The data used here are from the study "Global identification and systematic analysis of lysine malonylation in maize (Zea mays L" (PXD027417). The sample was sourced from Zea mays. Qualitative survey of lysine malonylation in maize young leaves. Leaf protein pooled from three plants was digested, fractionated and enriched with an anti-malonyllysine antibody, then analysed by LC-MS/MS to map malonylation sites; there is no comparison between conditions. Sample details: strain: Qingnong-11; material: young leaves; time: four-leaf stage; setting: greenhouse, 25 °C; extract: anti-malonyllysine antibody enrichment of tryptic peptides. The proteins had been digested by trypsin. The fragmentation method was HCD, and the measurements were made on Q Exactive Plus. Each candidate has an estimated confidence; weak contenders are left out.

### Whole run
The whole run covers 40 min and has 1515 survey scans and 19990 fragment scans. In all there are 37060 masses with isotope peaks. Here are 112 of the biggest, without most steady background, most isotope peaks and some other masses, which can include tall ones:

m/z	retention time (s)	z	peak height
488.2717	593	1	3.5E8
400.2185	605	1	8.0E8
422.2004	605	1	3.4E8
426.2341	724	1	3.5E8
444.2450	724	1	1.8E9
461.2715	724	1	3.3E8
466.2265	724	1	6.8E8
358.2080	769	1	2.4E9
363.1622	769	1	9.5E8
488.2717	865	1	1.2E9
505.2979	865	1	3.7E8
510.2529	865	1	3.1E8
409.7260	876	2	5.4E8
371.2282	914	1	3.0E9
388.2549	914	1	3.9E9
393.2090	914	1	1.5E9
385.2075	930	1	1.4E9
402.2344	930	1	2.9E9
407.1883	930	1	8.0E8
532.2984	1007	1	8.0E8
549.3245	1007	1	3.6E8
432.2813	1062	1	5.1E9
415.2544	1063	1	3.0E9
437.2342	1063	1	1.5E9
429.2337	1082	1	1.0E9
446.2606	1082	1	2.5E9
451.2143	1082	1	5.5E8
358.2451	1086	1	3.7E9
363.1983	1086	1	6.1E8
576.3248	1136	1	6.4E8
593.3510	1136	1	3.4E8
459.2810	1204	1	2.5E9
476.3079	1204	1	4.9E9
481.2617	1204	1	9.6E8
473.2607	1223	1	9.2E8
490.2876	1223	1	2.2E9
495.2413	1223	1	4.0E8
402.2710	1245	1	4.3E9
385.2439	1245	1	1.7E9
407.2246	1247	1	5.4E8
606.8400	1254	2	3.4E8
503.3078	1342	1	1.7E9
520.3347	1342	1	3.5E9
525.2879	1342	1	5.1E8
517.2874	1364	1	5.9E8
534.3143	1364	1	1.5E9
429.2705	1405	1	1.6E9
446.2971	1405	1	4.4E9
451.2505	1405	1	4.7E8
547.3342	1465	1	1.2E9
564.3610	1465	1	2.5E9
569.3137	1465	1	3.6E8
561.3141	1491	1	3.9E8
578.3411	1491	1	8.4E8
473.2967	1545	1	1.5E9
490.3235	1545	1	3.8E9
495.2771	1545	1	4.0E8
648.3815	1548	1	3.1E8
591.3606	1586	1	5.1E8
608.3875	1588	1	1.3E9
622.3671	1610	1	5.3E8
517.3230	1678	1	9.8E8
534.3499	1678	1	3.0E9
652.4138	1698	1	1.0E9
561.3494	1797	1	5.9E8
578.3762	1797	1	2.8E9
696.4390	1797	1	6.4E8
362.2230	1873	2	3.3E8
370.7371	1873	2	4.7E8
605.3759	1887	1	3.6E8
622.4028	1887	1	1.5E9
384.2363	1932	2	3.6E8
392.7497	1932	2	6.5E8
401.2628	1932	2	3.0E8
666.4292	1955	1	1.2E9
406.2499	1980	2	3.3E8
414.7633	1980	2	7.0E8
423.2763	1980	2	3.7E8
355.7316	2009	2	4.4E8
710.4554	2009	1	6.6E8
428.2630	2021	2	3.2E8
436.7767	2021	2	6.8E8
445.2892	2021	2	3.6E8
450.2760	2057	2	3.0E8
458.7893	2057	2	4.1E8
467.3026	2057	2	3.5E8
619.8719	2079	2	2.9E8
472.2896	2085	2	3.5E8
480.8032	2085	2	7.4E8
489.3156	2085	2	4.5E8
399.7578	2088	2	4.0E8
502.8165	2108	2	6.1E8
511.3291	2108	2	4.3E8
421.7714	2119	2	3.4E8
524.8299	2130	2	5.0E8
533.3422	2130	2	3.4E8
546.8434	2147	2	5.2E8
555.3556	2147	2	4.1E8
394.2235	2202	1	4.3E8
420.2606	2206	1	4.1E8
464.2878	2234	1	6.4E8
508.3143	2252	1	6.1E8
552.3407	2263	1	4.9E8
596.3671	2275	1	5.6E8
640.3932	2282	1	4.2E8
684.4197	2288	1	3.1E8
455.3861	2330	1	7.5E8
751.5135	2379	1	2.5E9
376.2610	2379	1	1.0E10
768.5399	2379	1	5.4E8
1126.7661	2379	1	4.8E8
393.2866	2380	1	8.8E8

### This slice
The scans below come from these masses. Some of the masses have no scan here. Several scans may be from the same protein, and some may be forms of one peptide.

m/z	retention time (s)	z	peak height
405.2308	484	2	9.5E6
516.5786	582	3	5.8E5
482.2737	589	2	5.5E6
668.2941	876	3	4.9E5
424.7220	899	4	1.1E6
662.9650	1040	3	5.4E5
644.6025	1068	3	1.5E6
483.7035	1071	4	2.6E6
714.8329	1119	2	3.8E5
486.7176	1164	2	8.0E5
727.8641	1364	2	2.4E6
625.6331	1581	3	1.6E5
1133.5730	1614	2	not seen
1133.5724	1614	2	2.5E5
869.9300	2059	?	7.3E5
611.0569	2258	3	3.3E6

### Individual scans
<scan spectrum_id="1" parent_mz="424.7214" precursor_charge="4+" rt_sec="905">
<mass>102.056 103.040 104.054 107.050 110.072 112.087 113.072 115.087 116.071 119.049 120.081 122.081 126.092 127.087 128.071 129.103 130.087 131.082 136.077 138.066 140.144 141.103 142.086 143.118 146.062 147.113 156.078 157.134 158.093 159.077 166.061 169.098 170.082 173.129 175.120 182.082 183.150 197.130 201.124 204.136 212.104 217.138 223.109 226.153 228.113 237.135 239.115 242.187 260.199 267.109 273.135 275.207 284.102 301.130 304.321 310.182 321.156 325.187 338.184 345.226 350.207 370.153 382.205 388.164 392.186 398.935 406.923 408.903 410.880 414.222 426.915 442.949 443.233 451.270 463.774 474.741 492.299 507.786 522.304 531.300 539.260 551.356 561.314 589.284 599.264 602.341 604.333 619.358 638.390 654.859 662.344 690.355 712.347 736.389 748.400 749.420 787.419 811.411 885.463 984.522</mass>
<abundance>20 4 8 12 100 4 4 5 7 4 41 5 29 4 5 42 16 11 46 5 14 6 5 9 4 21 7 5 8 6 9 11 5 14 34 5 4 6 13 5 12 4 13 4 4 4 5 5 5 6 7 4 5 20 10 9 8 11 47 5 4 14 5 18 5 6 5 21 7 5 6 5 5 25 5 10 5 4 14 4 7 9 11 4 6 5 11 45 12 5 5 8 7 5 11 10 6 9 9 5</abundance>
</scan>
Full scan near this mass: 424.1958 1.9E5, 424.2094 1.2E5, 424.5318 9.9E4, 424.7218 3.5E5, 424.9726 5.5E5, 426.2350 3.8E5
Potential peptides:
1) SYHPNIVHEPAIYR: 99%
Protein: Cyanate hydratase (CYN, B6TTW1)
Fragment assignments: [(102.06, "Imm-E"), (110.07, "Imm-H"), (112.09, "Imm-R-NH3"), (136.08, "Imm-Y"), (141.10, "int. PA-CO"), (158.09, "y1-NH3"), (169.10, "int. PA"), (175.12, "y1"), (212.10, "int. PN"), (223.11, "a2"), (237.14, "int. VH"), (239.12, "int. HE-CO"), (267.11, "int. HE"), (273.14, "int. YH-CO"), (301.13, "int. YH"), (310.18, "y5^2"), (321.16, "y2-NH3"), (325.19, "int. PNI"), (338.18, "y2"), (370.15, "b3-H2O"), (388.16, "b3"), (392.19, "b10^3"), (443.23, "y7^2"), (451.27, "y3"), (474.74, "b8^2"), (522.30, "y4"), (539.26, "b9^2"), (561.31, "int. PNIVH"), (599.26, "b5"), (602.34, "y5-NH3"), (619.36, "y5"), (654.86, "y11^2"), (690.36, "int. PNIVHE"), (712.35, "b6"), (748.40, "y6"), (811.41, "b7"), (885.46, "y7"), (984.52, "y8")]

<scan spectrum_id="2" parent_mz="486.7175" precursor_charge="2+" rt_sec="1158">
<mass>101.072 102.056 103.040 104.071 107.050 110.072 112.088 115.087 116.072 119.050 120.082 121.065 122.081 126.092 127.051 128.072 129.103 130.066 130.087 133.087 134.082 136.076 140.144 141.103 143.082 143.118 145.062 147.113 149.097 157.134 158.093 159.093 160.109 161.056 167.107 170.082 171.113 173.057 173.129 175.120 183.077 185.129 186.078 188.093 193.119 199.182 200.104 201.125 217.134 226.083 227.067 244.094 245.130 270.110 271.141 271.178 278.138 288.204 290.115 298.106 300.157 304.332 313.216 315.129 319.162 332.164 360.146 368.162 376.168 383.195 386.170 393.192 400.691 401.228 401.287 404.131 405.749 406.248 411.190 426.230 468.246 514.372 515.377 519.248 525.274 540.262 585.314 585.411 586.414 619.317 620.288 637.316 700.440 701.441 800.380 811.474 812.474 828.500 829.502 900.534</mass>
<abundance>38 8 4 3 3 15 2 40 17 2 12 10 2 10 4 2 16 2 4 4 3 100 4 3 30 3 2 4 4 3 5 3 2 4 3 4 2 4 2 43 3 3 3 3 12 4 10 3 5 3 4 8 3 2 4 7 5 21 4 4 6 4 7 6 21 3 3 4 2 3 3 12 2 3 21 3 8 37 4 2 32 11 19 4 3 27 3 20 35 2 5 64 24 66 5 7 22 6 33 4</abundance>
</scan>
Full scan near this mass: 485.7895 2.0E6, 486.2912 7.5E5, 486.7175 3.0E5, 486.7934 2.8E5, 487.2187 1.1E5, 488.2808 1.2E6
Potential peptides:
1) GDYPFSMR: 99%
Protein: 4-hydroxy-7-methoxy-3-oxo-3,4-dihydro-2H-1,4-benzoxazin-2-yl glucoside beta-D-glucosidase 2, chloroplastic (GLU2, Q41761) (or a close relative)
Fragment assignments: [(112.09, "Imm-R-NH3"), (120.08, "Imm-F"), (136.08, "Imm-Y"), (145.06, "a2"), (158.09, "y1-NH3"), (173.06, "b2"), (175.12, "y1"), (319.16, "y5^2"), (332.16, "int. PFS"), (376.17, "y3-NH3"), (393.19, "y3"), (400.69, "y6^2"), (540.26, "y4"), (620.29, "y5-NH3"), (637.32, "y5"), (800.38, "y6")]

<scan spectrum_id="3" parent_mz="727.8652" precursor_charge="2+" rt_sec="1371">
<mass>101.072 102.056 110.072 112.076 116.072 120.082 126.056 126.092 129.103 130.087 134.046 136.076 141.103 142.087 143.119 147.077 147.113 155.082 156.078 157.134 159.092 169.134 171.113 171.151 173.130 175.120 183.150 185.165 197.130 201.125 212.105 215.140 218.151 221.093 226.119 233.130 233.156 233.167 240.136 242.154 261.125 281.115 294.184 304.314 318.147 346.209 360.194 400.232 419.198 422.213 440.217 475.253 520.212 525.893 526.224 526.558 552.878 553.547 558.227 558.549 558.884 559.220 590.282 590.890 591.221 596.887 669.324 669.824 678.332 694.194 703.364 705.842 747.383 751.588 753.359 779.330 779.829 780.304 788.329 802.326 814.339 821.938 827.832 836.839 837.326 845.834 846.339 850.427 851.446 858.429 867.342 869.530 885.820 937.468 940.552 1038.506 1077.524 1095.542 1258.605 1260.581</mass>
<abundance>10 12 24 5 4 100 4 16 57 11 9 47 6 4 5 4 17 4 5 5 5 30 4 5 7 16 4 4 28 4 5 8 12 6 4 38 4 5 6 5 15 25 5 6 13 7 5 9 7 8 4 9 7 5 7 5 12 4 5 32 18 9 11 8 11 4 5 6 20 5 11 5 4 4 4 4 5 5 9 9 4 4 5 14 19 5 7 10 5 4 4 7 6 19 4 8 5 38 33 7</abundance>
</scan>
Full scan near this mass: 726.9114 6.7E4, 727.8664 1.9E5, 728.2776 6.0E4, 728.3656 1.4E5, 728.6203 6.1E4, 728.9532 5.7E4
Potential peptides:
1) VPYGTSFLDEQAK: 99%
Protein: 4-hydroxy-7-methoxy-3-oxo-3,4-dihydro-2H-1,4-benzoxazin-2-yl glucoside beta-D-glucosidase 2, chloroplastic (GLU2, Q41761)
Fragment assignments: [(101.07, "Imm-Q"), (102.06, "Imm-E"), (120.08, "Imm-F"), (129.10, "y1-H2O"), (130.09, "y1-NH3"), (136.08, "Imm-Y"), (147.11, "y1"), (169.13, "a2"), (197.13, "b2"), (201.13, "y2-NH3"), (218.15, "y2"), (318.15, "int. PYG"), (346.21, "y3"), (360.19, "b3"), (419.20, "int. PYGT"), (475.25, "y4"), (590.28, "y5"), (669.32, "y12-H2O^2"), (669.82, "y12-NH3^2"), (678.33, "y12^2"), (703.36, "y6"), (850.43, "y7"), (937.47, "y8"), (1038.51, "y9"), (1077.52, "y10-H2O"), (1095.54, "y10"), (1258.61, "y11")]

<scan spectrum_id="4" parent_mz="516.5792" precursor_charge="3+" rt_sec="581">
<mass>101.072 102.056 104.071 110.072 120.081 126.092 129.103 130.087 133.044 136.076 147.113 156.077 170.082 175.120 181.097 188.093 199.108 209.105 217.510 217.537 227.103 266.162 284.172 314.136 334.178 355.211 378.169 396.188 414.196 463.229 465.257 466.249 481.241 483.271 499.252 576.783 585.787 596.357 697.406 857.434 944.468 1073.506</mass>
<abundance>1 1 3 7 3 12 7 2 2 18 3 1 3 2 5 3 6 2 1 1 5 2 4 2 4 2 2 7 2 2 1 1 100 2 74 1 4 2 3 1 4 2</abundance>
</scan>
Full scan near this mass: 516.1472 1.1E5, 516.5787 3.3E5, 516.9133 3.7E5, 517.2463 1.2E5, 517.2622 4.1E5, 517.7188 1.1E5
Potential peptides:
1) YK[Malonyl]PESC[Carbamidomethyl]TLQAHK: 99%
Protein: peptidylprolyl isomerase (ZEAMMB73_Zm00001d012064, A0A1D6G6B1)
Fragment assignments: [(101.07, "Imm-Q"), (102.06, "Imm-E"), (110.07, "Imm-H"), (129.10, "y1-H2O"), (130.09, "y1-NH3"), (133.04, "Imm-C(cam)"), (136.08, "Imm-Y"), (147.11, "y1"), (266.16, "y2-H2O"), (284.17, "y2"), (355.21, "y3"), (378.17, "b2"), (465.26, "y4-H2O"), (466.25, "y4-NH3"), (483.27, "y4"), (576.78, "y10-H2O^2"), (585.79, "y10^2"), (596.36, "y5"), (697.41, "y6"), (857.43, "y7"), (944.47, "y8"), (1073.51, "y9")]

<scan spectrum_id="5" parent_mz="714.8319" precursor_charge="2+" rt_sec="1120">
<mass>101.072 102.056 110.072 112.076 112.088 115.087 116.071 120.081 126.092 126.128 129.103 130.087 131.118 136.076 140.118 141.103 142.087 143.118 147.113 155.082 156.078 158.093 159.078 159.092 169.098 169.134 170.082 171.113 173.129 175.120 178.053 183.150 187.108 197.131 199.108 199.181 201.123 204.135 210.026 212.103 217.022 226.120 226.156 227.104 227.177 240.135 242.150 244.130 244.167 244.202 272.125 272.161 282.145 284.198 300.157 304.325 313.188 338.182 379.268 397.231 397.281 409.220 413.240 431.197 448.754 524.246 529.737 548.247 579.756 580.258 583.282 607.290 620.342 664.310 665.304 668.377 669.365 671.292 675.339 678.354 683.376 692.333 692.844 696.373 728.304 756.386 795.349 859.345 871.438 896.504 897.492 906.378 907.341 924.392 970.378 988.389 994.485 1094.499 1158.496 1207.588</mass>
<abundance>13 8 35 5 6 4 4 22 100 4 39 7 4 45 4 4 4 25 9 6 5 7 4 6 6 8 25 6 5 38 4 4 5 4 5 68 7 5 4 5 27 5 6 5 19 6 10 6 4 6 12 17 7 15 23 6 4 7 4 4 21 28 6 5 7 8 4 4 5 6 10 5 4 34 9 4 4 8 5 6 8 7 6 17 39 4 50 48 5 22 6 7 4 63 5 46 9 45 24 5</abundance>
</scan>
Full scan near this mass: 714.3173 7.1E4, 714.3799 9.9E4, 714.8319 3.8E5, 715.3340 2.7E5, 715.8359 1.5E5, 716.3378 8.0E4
Potential peptides:
1) LLK[Malonyl]EMGM[Oxidation]DAYR: 99%
Protein: 4-hydroxy-7-methoxy-3-oxo-3,4-dihydro-2H-1,4-benzoxazin-2-yl glucoside beta-D-glucosidase 2, chloroplastic (GLU2, Q41761) (or a close relative)
Fragment assignments: [(102.06, "Imm-E"), (112.09, "Imm-R-NH3"), (136.08, "Imm-Y"), (158.09, "y1-NH3"), (175.12, "y1"), (199.18, "a2"), (227.18, "b2"), (338.18, "y2"), (409.22, "y3"), (524.25, "y4"), (607.29, "y5-CH4SO"), (664.31, "y6-CH4SO"), (665.30, "y6-CH4SO 13C"), (671.29, "y5"), (728.30, "y6"), (795.35, "y7-CH4SO"), (859.35, "y7"), (924.39, "y8-CH4SO"), (970.38, "y8-H2O"), (988.39, "y8")]

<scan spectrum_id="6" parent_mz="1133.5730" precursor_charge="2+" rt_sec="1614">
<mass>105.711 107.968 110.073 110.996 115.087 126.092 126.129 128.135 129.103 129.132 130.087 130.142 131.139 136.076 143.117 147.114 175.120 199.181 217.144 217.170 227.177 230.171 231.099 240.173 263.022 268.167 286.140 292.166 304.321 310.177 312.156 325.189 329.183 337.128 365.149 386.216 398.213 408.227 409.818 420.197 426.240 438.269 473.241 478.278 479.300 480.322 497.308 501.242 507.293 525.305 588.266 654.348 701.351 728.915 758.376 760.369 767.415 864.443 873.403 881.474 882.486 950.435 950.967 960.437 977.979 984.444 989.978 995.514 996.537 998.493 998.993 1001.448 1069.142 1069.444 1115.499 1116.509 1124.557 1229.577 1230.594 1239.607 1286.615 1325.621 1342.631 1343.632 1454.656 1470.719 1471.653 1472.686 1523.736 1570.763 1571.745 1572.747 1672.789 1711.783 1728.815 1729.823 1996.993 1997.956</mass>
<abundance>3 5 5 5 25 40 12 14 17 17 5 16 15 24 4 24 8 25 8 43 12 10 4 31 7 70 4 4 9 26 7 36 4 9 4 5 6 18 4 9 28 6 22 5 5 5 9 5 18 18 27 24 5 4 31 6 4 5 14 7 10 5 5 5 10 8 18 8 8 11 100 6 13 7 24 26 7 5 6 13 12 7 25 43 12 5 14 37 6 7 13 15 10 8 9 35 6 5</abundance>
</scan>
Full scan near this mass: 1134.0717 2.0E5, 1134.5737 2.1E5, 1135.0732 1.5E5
Potential peptides:
1) ILPK[Malonyl]GTVEGGINQDGIDYYK: 99%
Protein: 4-hydroxy-7-methoxy-3-oxo-3,4-dihydro-2H-1,4-benzoxazin-2-yl glucoside beta-D-glucosidase 2, chloroplastic (GLU2, Q41761)
Fragment assignments: [(129.10, "y1-H2O"), (130.09, "y1-NH3"), (136.08, "Imm-Y"), (147.11, "y1"), (199.18, "a2"), (227.18, "b2"), (286.14, "int. VEG"), (292.17, "y2-H2O"), (310.18, "y2"), (473.24, "y3"), (588.27, "y4"), (701.35, "y5"), (758.38, "y6"), (873.40, "y7"), (984.44, "y8-NH3"), (1001.45, "y8"), (1115.50, "y9"), (1116.51, "y9 13C"), (1124.56, "precursor-H2O^2"), (1325.62, "y12-NH3"), (1342.63, "y12"), (1454.66, "y13-NH3"), (1471.65, "y13"), (1570.76, "y14"), (1571.75, "y14 13C"), (1572.75, "y14 13C2"), (1711.78, "y16-NH3"), (1728.82, "y16")]

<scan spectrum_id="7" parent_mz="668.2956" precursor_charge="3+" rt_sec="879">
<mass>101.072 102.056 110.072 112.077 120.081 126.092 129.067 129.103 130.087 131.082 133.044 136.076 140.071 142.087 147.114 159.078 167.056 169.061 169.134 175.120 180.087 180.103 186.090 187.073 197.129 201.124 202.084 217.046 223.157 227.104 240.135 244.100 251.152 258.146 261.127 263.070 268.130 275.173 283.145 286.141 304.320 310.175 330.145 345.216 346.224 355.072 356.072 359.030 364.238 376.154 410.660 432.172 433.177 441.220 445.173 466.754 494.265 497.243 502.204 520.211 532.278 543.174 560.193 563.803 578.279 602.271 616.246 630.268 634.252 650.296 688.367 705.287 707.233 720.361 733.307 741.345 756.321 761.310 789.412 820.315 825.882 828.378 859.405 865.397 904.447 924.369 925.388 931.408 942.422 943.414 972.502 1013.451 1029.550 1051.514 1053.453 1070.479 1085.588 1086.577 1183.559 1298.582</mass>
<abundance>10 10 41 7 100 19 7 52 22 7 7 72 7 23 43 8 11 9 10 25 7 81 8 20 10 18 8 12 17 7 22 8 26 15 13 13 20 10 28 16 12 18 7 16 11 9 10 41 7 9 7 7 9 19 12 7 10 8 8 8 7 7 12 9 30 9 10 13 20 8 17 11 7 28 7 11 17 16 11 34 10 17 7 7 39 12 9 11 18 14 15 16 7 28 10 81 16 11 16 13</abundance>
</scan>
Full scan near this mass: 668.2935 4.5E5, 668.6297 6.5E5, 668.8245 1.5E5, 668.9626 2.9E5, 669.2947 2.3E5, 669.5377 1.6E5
Potential peptides:
1) IM[Oxidation]DGSNADIGANSYHMYK: 99%
Protein: 4-hydroxy-7-methoxy-3-oxo-3,4-dihydro-2H-1,4-benzoxazin-2-yl glucoside beta-D-glucosidase 2, chloroplastic (GLU2, Q41761)
Fragment assignments: [(110.07, "Imm-H"), (129.10, "y1-H2O"), (130.09, "y1-NH3"), (136.08, "Imm-Y"), (147.11, "y1"), (197.13, "b2-CH4SO"), (261.13, "b2"), (286.14, "int. DIG"), (310.18, "y2"), (330.15, "int. GSNA"), (376.15, "b3"), (432.17, "int. YHM"), (433.18, "b4"), (441.22, "y3"), (502.20, "b5-H2O"), (520.21, "b5"), (578.28, "y4"), (616.25, "b6-H2O"), (634.25, "b6"), (705.29, "b7"), (741.35, "y5"), (756.32, "b8-CH4SO"), (820.32, "b8"), (828.38, "y6"), (925.39, "y7-NH3"), (942.42, "y7"), (943.41, "y7 13C"), (1013.45, "y8"), (1053.45, "y9-NH3"), (1070.48, "y9"), (1183.56, "y10"), (1298.58, "y11")]

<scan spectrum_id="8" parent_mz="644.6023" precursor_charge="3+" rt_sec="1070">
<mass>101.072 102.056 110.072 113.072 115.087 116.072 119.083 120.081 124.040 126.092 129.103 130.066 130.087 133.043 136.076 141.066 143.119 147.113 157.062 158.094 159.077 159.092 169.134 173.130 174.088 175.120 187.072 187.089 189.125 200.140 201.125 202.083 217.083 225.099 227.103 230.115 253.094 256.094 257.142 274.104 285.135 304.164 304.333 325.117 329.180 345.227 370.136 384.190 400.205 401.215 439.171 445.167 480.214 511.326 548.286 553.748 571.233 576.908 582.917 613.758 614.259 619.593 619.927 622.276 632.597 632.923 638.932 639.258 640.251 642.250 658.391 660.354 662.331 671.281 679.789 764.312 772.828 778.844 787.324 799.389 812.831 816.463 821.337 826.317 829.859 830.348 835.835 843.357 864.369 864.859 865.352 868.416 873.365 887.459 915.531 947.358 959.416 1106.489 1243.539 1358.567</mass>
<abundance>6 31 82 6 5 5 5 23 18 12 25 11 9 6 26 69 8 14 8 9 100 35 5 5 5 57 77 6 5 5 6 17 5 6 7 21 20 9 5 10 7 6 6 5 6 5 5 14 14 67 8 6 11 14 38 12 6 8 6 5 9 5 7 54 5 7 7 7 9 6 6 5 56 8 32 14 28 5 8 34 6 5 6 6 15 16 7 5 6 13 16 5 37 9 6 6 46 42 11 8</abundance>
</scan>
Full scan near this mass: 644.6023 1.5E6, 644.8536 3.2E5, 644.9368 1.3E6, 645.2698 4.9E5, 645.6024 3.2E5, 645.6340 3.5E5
Potential peptides:
1) GESNWDHFC[Carbamidomethyl]HNFPER: 99%
Protein: 4-hydroxy-7-methoxy-3-oxo-3,4-dihydro-2H-1,4-benzoxazin-2-yl glucoside beta-D-glucosidase 2, chloroplastic (GLU2, Q41761)
Fragment assignments: [(102.06, "Imm-E"), (110.07, "Imm-H"), (120.08, "Imm-F"), (133.04, "Imm-C(cam)"), (158.09, "y1-NH3"), (159.08, "a2"), (159.09, "Imm-W"), (174.09, "int. SN-CO"), (175.12, "y1"), (187.07, "b2"), (202.08, "int. SN"), (217.08, "int. ES"), (225.10, "int. DH-CO"), (227.10, "int. PE"), (253.09, "int. DH"), (256.09, "b3-H2O"), (257.14, "int. HF-CO"), (274.10, "b3"), (285.14, "int. HF"), (304.16, "y2"), (370.14, "b4-H2O"), (384.19, "y3-NH3"), (400.21, "y6^2"), (401.22, "y3"), (439.17, "int. WDH"), (445.17, "int. HFC[Carbamidomethyl]"), (480.21, "y7^2"), (548.29, "y4"), (553.75, "y8^2"), (613.76, "y9-NH3^2"), (622.28, "y9^2"), (638.93, "precursor-NH3^3"), (639.26, "precursor-NH3^3 13C"), (662.33, "y5"), (671.28, "y10-NH3^2"), (679.79, "y10^2"), (764.31, "y11-NH3^2"), (772.83, "y11^2"), (799.39, "y6"), (821.34, "y12-NH3^2"), (826.32, "b7"), (829.86, "y12^2"), (830.35, "y12^2 13C"), (864.37, "y13-H2O^2"), (864.86, "y13-NH3^2"), (865.35, "y13-NH3^2 13C"), (873.37, "y13^2"), (959.42, "y7"), (1106.49, "y8"), (1243.54, "y9"), (1358.57, "y10")]

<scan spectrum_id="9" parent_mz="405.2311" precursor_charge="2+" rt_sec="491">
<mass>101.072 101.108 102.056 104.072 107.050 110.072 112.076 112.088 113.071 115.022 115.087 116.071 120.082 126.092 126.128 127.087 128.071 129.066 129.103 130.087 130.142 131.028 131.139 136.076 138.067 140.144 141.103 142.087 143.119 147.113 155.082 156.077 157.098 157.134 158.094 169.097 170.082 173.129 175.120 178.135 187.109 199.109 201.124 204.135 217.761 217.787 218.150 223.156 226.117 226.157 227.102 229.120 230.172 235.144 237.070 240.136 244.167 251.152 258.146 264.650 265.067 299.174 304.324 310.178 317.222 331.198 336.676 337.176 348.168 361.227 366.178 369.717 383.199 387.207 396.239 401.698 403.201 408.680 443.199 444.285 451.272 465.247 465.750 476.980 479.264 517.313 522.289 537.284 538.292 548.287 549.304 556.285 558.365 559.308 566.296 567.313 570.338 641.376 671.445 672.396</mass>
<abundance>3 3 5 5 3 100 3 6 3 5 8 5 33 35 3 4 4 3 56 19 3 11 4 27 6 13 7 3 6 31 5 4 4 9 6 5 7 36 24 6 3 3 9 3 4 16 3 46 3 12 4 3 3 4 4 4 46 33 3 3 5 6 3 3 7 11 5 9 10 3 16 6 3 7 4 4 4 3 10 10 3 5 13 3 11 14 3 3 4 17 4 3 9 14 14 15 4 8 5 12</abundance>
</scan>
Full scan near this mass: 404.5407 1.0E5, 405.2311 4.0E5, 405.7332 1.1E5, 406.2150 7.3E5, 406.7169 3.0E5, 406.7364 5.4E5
Potential peptides:
1) HIDISPK: 99%
Protein: 4-hydroxy-7-methoxy-3-oxo-3,4-dihydro-2H-1,4-benzoxazin-2-yl glucoside beta-D-glucosidase 2, chloroplastic (GLU2, Q41761)
Fragment assignments: [(101.11, "Imm-K"), (110.07, "Imm-H"), (129.10, "y1-H2O"), (130.09, "y1-NH3"), (147.11, "y1"), (223.16, "a2"), (226.16, "y2-H2O"), (240.14, "b4^2"), (244.17, "y2"), (251.15, "b2"), (331.20, "y3"), (348.17, "b3-H2O"), (366.18, "b3"), (444.29, "y4"), (451.27, "a4"), (479.26, "b4"), (548.29, "b5-H2O"), (559.31, "y5"), (566.30, "b5"), (672.40, "y6")]

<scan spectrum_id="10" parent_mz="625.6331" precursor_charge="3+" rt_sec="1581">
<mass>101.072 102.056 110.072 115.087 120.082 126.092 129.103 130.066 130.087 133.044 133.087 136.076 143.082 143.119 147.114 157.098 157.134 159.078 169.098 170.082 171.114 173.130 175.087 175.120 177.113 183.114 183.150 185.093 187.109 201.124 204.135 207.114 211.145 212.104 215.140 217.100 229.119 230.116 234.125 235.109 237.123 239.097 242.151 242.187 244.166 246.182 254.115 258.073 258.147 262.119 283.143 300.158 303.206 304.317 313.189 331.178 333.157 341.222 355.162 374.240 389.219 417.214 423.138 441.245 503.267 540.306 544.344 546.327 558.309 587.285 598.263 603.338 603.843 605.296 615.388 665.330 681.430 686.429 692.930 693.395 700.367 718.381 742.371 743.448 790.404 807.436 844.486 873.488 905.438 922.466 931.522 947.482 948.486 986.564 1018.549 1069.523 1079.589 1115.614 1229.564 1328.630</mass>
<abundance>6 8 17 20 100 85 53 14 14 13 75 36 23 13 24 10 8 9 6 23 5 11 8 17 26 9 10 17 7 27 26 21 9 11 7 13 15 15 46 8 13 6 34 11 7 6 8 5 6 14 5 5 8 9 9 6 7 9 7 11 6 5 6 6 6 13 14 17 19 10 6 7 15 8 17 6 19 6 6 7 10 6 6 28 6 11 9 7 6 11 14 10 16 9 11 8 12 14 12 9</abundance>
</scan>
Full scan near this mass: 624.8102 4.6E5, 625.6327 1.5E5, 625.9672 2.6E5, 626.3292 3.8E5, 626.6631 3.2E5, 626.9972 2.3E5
Potential peptides:
1) NFAK[Malonyl]VC[Carbamidomethyl]FDNFGDKVK: 99%
Protein: 4-hydroxy-7-methoxy-3-oxo-3,4-dihydro-2H-1,4-benzoxazin-2-yl glucoside beta-D-glucosidase 2, chloroplastic (GLU2, Q41761)
Fragment assignments: [(120.08, "Imm-F"), (129.10, "y1-H2O"), (130.09, "y1-NH3"), (133.04, "Imm-C(cam)"), (147.11, "y1"), (234.13, "a2"), (246.18, "y2"), (262.12, "b2"), (333.16, "b3"), (423.14, "int. C[Carbamidomethyl]FD"), (546.33, "y5"), (693.40, "y6"), (790.40, "y7-NH3"), (807.44, "y7"), (905.44, "y8-NH3"), (922.47, "y8"), (1229.56, "y10"), (1328.63, "y11")]

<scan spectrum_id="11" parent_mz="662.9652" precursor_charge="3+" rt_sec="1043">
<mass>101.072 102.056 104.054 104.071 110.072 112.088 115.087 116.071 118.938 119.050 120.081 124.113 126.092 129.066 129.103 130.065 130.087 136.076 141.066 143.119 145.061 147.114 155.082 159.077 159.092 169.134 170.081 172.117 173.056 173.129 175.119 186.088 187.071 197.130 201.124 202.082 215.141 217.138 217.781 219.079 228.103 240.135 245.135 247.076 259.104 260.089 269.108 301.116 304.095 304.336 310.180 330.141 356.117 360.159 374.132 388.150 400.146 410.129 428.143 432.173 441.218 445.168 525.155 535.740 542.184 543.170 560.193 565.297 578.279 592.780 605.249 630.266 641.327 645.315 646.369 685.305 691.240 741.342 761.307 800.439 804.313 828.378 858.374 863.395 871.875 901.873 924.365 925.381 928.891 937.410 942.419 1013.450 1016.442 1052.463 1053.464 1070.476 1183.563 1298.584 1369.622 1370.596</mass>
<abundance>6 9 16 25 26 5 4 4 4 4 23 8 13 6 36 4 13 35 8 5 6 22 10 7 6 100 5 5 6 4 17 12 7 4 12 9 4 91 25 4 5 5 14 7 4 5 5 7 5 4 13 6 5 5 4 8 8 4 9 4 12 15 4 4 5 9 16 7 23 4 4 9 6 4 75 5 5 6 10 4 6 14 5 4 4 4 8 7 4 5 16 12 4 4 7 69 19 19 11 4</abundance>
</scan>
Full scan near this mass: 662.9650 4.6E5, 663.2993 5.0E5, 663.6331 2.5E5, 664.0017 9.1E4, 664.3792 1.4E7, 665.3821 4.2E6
Against scan 7, the neutral mass is about 15.99 Da lighter. Shared peaks include that scan's y4, y5, y6, y7, y8, y9, y10 and y11. Moved by the same mass: that scan's b2 to 245.14, b3 to 360.16, b8 to 804.31.
Potential peptides:
1) IMDGSNADIGANSYHMYK: 99%
Protein: 4-hydroxy-7-methoxy-3-oxo-3,4-dihydro-2H-1,4-benzoxazin-2-yl glucoside beta-D-glucosidase 2, chloroplastic (GLU2, Q41761)
Fragment assignments: [(101.07, "int. GA-CO"), (104.05, "Imm-M"), (110.07, "Imm-H"), (129.07, "int. GA"), (129.10, "y1-H2O"), (130.09, "y1-NH3"), (136.08, "Imm-Y"), (145.06, "int. GS"), (147.11, "y1"), (159.08, "int. AD-CO"), (173.06, "int. DG"), (186.09, "int. NA"), (187.07, "int. AD"), (202.08, "int. SN"), (217.14, "a2"), (219.08, "int. MD-CO"), (245.14, "b2"), (247.08, "int. MD"), (259.10, "int. GSN"), (260.09, "int. DGS"), (269.11, "int. HM"), (301.12, "int. NAD"), (304.10, "int. MDG"), (310.18, "y2"), (330.14, "int. GSNA"), (360.16, "b3"), (374.13, "int. DGSN"), (388.15, "int. SNAD"), (432.17, "int. YHM"), (441.22, "y3"), (535.74, "y9^2"), (578.28, "y4"), (685.31, "y12^2"), (741.34, "y5"), (804.31, "b8"), (828.38, "y6"), (871.88, "y16^2"), (925.38, "y7-NH3"), (928.89, "y17-NH3^2"), (937.41, "y17^2"), (942.42, "y7"), (1013.45, "y8"), (1052.46, "y9-H2O"), (1053.46, "y9-NH3"), (1070.48, "y9"), (1183.56, "y10"), (1298.58, "y11"), (1369.62, "y12")]

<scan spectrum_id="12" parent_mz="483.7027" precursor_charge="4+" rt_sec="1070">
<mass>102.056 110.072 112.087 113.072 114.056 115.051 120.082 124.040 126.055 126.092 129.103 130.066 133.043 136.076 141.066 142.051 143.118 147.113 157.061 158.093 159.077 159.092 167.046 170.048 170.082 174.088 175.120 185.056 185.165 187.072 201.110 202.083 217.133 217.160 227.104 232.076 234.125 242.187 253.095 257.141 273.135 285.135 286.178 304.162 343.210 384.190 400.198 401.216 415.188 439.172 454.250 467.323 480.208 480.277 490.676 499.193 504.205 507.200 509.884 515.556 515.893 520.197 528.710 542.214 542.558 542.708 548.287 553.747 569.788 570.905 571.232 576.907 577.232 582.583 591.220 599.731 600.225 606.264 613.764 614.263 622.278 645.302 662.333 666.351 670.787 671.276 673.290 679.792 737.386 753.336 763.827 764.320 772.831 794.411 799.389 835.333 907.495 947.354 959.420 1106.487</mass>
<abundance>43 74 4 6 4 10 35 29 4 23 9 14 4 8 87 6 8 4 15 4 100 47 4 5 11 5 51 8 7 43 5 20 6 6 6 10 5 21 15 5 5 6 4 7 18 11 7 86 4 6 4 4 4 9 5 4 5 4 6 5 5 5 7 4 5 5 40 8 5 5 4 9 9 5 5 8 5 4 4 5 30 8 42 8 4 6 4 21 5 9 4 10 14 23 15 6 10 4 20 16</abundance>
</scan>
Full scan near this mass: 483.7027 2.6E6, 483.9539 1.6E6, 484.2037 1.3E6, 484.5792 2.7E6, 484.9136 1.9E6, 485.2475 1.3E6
Same neutral mass as scan 8, at another charge and at about the same time. Shared peaks include that scan's y6^2, y7, y7^2, y8, y8^2, y9^2, y10^2 and y11^2.
Potential peptides:
1) GESNWDHFC[Carbamidomethyl]HNFPER: 99%
Protein: 4-hydroxy-7-methoxy-3-oxo-3,4-dihydro-2H-1,4-benzoxazin-2-yl glucoside beta-D-glucosidase 2, chloroplastic (GLU2, Q41761)
Fragment assignments: [(102.06, "Imm-E"), (110.07, "Imm-H"), (112.09, "Imm-R-NH3"), (120.08, "Imm-F"), (133.04, "Imm-C(cam)"), (158.09, "y1-NH3"), (159.08, "a2"), (159.09, "Imm-W"), (174.09, "int. SN-CO"), (175.12, "y1"), (187.07, "b2"), (201.11, "y3^2"), (202.08, "int. SN"), (227.10, "int. PE"), (253.10, "int. DH"), (257.14, "int. HF-CO"), (285.14, "int. HF"), (304.16, "y2"), (384.19, "y3-NH3"), (400.20, "y6^2"), (401.22, "y3"), (415.19, "y9^3"), (439.17, "int. WDH"), (480.21, "y7^2"), (515.56, "y11^3"), (515.89, "y11^3 13C"), (548.29, "y4"), (553.75, "y8^2"), (582.58, "y13^3"), (613.76, "y9-NH3^2"), (614.26, "y9-NH3^2 13C"), (622.28, "y9^2"), (645.30, "y5-NH3"), (662.33, "y5"), (670.79, "y10-H2O^2"), (671.28, "y10-NH3^2"), (679.79, "y10^2"), (763.83, "y11-H2O^2"), (764.32, "y11-NH3^2"), (772.83, "y11^2"), (799.39, "y6"), (959.42, "y7"), (1106.49, "y8")]

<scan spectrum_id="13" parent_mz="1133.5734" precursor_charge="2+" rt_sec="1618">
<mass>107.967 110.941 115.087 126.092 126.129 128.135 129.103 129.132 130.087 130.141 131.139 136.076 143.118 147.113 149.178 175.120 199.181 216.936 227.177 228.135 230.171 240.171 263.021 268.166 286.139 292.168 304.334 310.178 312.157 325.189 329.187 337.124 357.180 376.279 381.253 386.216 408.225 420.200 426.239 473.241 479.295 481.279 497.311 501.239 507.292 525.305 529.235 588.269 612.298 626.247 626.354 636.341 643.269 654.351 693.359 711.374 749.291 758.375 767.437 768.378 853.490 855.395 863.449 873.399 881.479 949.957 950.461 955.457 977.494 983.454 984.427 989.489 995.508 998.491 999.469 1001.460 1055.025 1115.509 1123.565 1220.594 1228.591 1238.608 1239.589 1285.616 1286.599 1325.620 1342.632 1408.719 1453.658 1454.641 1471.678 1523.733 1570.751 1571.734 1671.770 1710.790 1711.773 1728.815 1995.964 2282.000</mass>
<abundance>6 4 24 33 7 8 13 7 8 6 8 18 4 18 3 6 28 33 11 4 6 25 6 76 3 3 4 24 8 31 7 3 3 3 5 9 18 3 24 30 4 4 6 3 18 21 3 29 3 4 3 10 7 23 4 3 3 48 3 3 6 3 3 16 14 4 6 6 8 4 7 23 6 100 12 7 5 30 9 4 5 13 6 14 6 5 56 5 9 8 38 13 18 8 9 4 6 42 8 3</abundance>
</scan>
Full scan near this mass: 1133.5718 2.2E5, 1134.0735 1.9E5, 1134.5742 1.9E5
Same precursor as scan 6 and at about the same time. The peaks in common include scan 6's y6, y7, y8, y9, y12, y13, y14 and y16.
Potential peptides:
1) ILPK[Malonyl]GTVEGGINQDGIDYYK: 99%
Protein: 4-hydroxy-7-methoxy-3-oxo-3,4-dihydro-2H-1,4-benzoxazin-2-yl glucoside beta-D-glucosidase 2, chloroplastic (GLU2, Q41761)
Fragment assignments: [(129.10, "y1-H2O"), (130.09, "y1-NH3"), (136.08, "Imm-Y"), (147.11, "y1"), (199.18, "a2"), (227.18, "b2"), (228.14, "int. GGI"), (286.14, "int. VEG"), (292.17, "y2-H2O"), (310.18, "y2"), (357.18, "int. EGGI"), (473.24, "y3"), (588.27, "y4"), (758.38, "y6"), (855.40, "y7-H2O"), (873.40, "y7"), (983.45, "y8-H2O"), (984.43, "y8-NH3"), (1001.46, "y8"), (1115.51, "y9"), (1228.59, "y10"), (1285.62, "y11"), (1286.60, "y11 13C"), (1342.63, "y12"), (1453.66, "y13-H2O"), (1454.64, "y13-NH3"), (1471.68, "y13"), (1570.75, "y14"), (1571.73, "y14 13C"), (1710.79, "y16-H2O"), (1711.77, "y16-H2O 13C"), (1728.82, "y16")]

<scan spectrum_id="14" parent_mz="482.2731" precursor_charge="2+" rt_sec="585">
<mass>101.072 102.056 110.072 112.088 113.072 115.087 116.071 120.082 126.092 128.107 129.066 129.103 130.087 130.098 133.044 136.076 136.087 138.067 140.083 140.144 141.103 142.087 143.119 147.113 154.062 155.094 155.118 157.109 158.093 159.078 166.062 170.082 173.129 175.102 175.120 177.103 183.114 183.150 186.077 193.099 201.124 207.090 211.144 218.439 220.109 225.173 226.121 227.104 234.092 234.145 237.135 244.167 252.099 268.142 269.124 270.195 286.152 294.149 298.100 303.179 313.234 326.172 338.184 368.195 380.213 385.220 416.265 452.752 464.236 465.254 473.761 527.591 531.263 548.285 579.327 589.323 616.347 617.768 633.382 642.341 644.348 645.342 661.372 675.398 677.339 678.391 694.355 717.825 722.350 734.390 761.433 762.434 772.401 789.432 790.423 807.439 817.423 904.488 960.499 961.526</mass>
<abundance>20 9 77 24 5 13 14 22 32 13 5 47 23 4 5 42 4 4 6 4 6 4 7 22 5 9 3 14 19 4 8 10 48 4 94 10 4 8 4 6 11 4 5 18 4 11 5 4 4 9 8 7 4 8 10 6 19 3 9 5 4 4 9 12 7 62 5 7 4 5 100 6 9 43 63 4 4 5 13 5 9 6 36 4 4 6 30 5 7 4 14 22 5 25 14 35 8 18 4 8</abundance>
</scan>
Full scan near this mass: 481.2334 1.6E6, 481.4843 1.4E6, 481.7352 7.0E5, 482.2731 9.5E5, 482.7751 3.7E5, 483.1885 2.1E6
Potential peptides:
1) RLDYIQR: 50%
2) RLDYLQR: 50%
I/L variants: identical fragment masses.
Protein: 4-hydroxy-7-methoxy-3-oxo-3,4-dihydro-2H-1,4-benzoxazin-2-yl glucoside beta-D-glucosidase 2, chloroplastic (GLU2, Q41761) (or a close relative)
Fragment assignments (first sequence): [(101.07, "Imm-Q"), (112.09, "Imm-R-NH3"), (136.08, "Imm-Y"), (157.11, "y1-H2O"), (158.09, "y1-NH3"), (175.12, "y1"), (270.20, "b2"), (286.15, "y2-NH3"), (303.18, "y2"), (368.20, "b3-NH3"), (385.22, "b3"), (416.27, "y3"), (473.76, "precursor-NH3^2"), (531.26, "b4-NH3"), (548.29, "b4"), (579.33, "y4"), (633.38, "a5"), (644.35, "b5-NH3"), (645.34, "b5-NH3 13C"), (661.37, "b5"), (694.36, "y5"), (761.43, "a6"), (772.40, "b6-NH3"), (789.43, "b6"), (790.42, "b6 13C"), (807.44, "y6")]

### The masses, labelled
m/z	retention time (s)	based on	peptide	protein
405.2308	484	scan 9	HIDISPK	GLU2
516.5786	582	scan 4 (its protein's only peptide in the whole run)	YK[Malonyl]PESC[Carbamidomethyl]TLQAHK	peptidylprolyl isomerase (A0A1D6G6B1) (rests on one peptide)
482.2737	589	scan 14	RLDYIQR (I or L uncertain)	GLU2 (or a close relative)
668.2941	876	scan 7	IM[Oxidation]DGSNADIGANSYHMYK	GLU2
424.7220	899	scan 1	SYHPNIVHEPAIYR	CYN
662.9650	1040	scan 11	IMDGSNADIGANSYHMYK	GLU2
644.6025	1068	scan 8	GESNWDHFC[Carbamidomethyl]HNFPER	GLU2
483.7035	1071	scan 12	GESNWDHFC[Carbamidomethyl]HNFPER	GLU2
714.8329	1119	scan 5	LLK[Malonyl]EMGM[Oxidation]DAYR	GLU2 (or a close relative)
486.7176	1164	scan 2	GDYPFSMR	GLU2 (or a close relative)
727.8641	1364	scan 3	VPYGTSFLDEQAK	GLU2
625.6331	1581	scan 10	NFAK[Malonyl]VC[Carbamidomethyl]FDNFGDKVK	GLU2
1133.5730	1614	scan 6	ILPK[Malonyl]GTVEGGINQDGIDYYK	GLU2
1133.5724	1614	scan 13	ILPK[Malonyl]GTVEGGINQDGIDYYK	GLU2
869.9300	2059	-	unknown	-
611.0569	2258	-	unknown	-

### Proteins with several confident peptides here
- Scans 2, 3, 5, 6, 7, 8, 9, 10, 11, 12, 13 and 14: 9 peptides of 4-hydroxy-7-methoxy-3-oxo-3,4-dihydro-2H-1,4-benzoxazin-2-yl glucoside beta-D-glucosidase 2, chloroplastic (GLU2, Q41761). These scans cover residues 100-132, 137-147, 155-174, 221-235, 317-329, 347-354, 391-397 and 481-487 of its 563 residues. 3 of the peptides could also come from a close relative.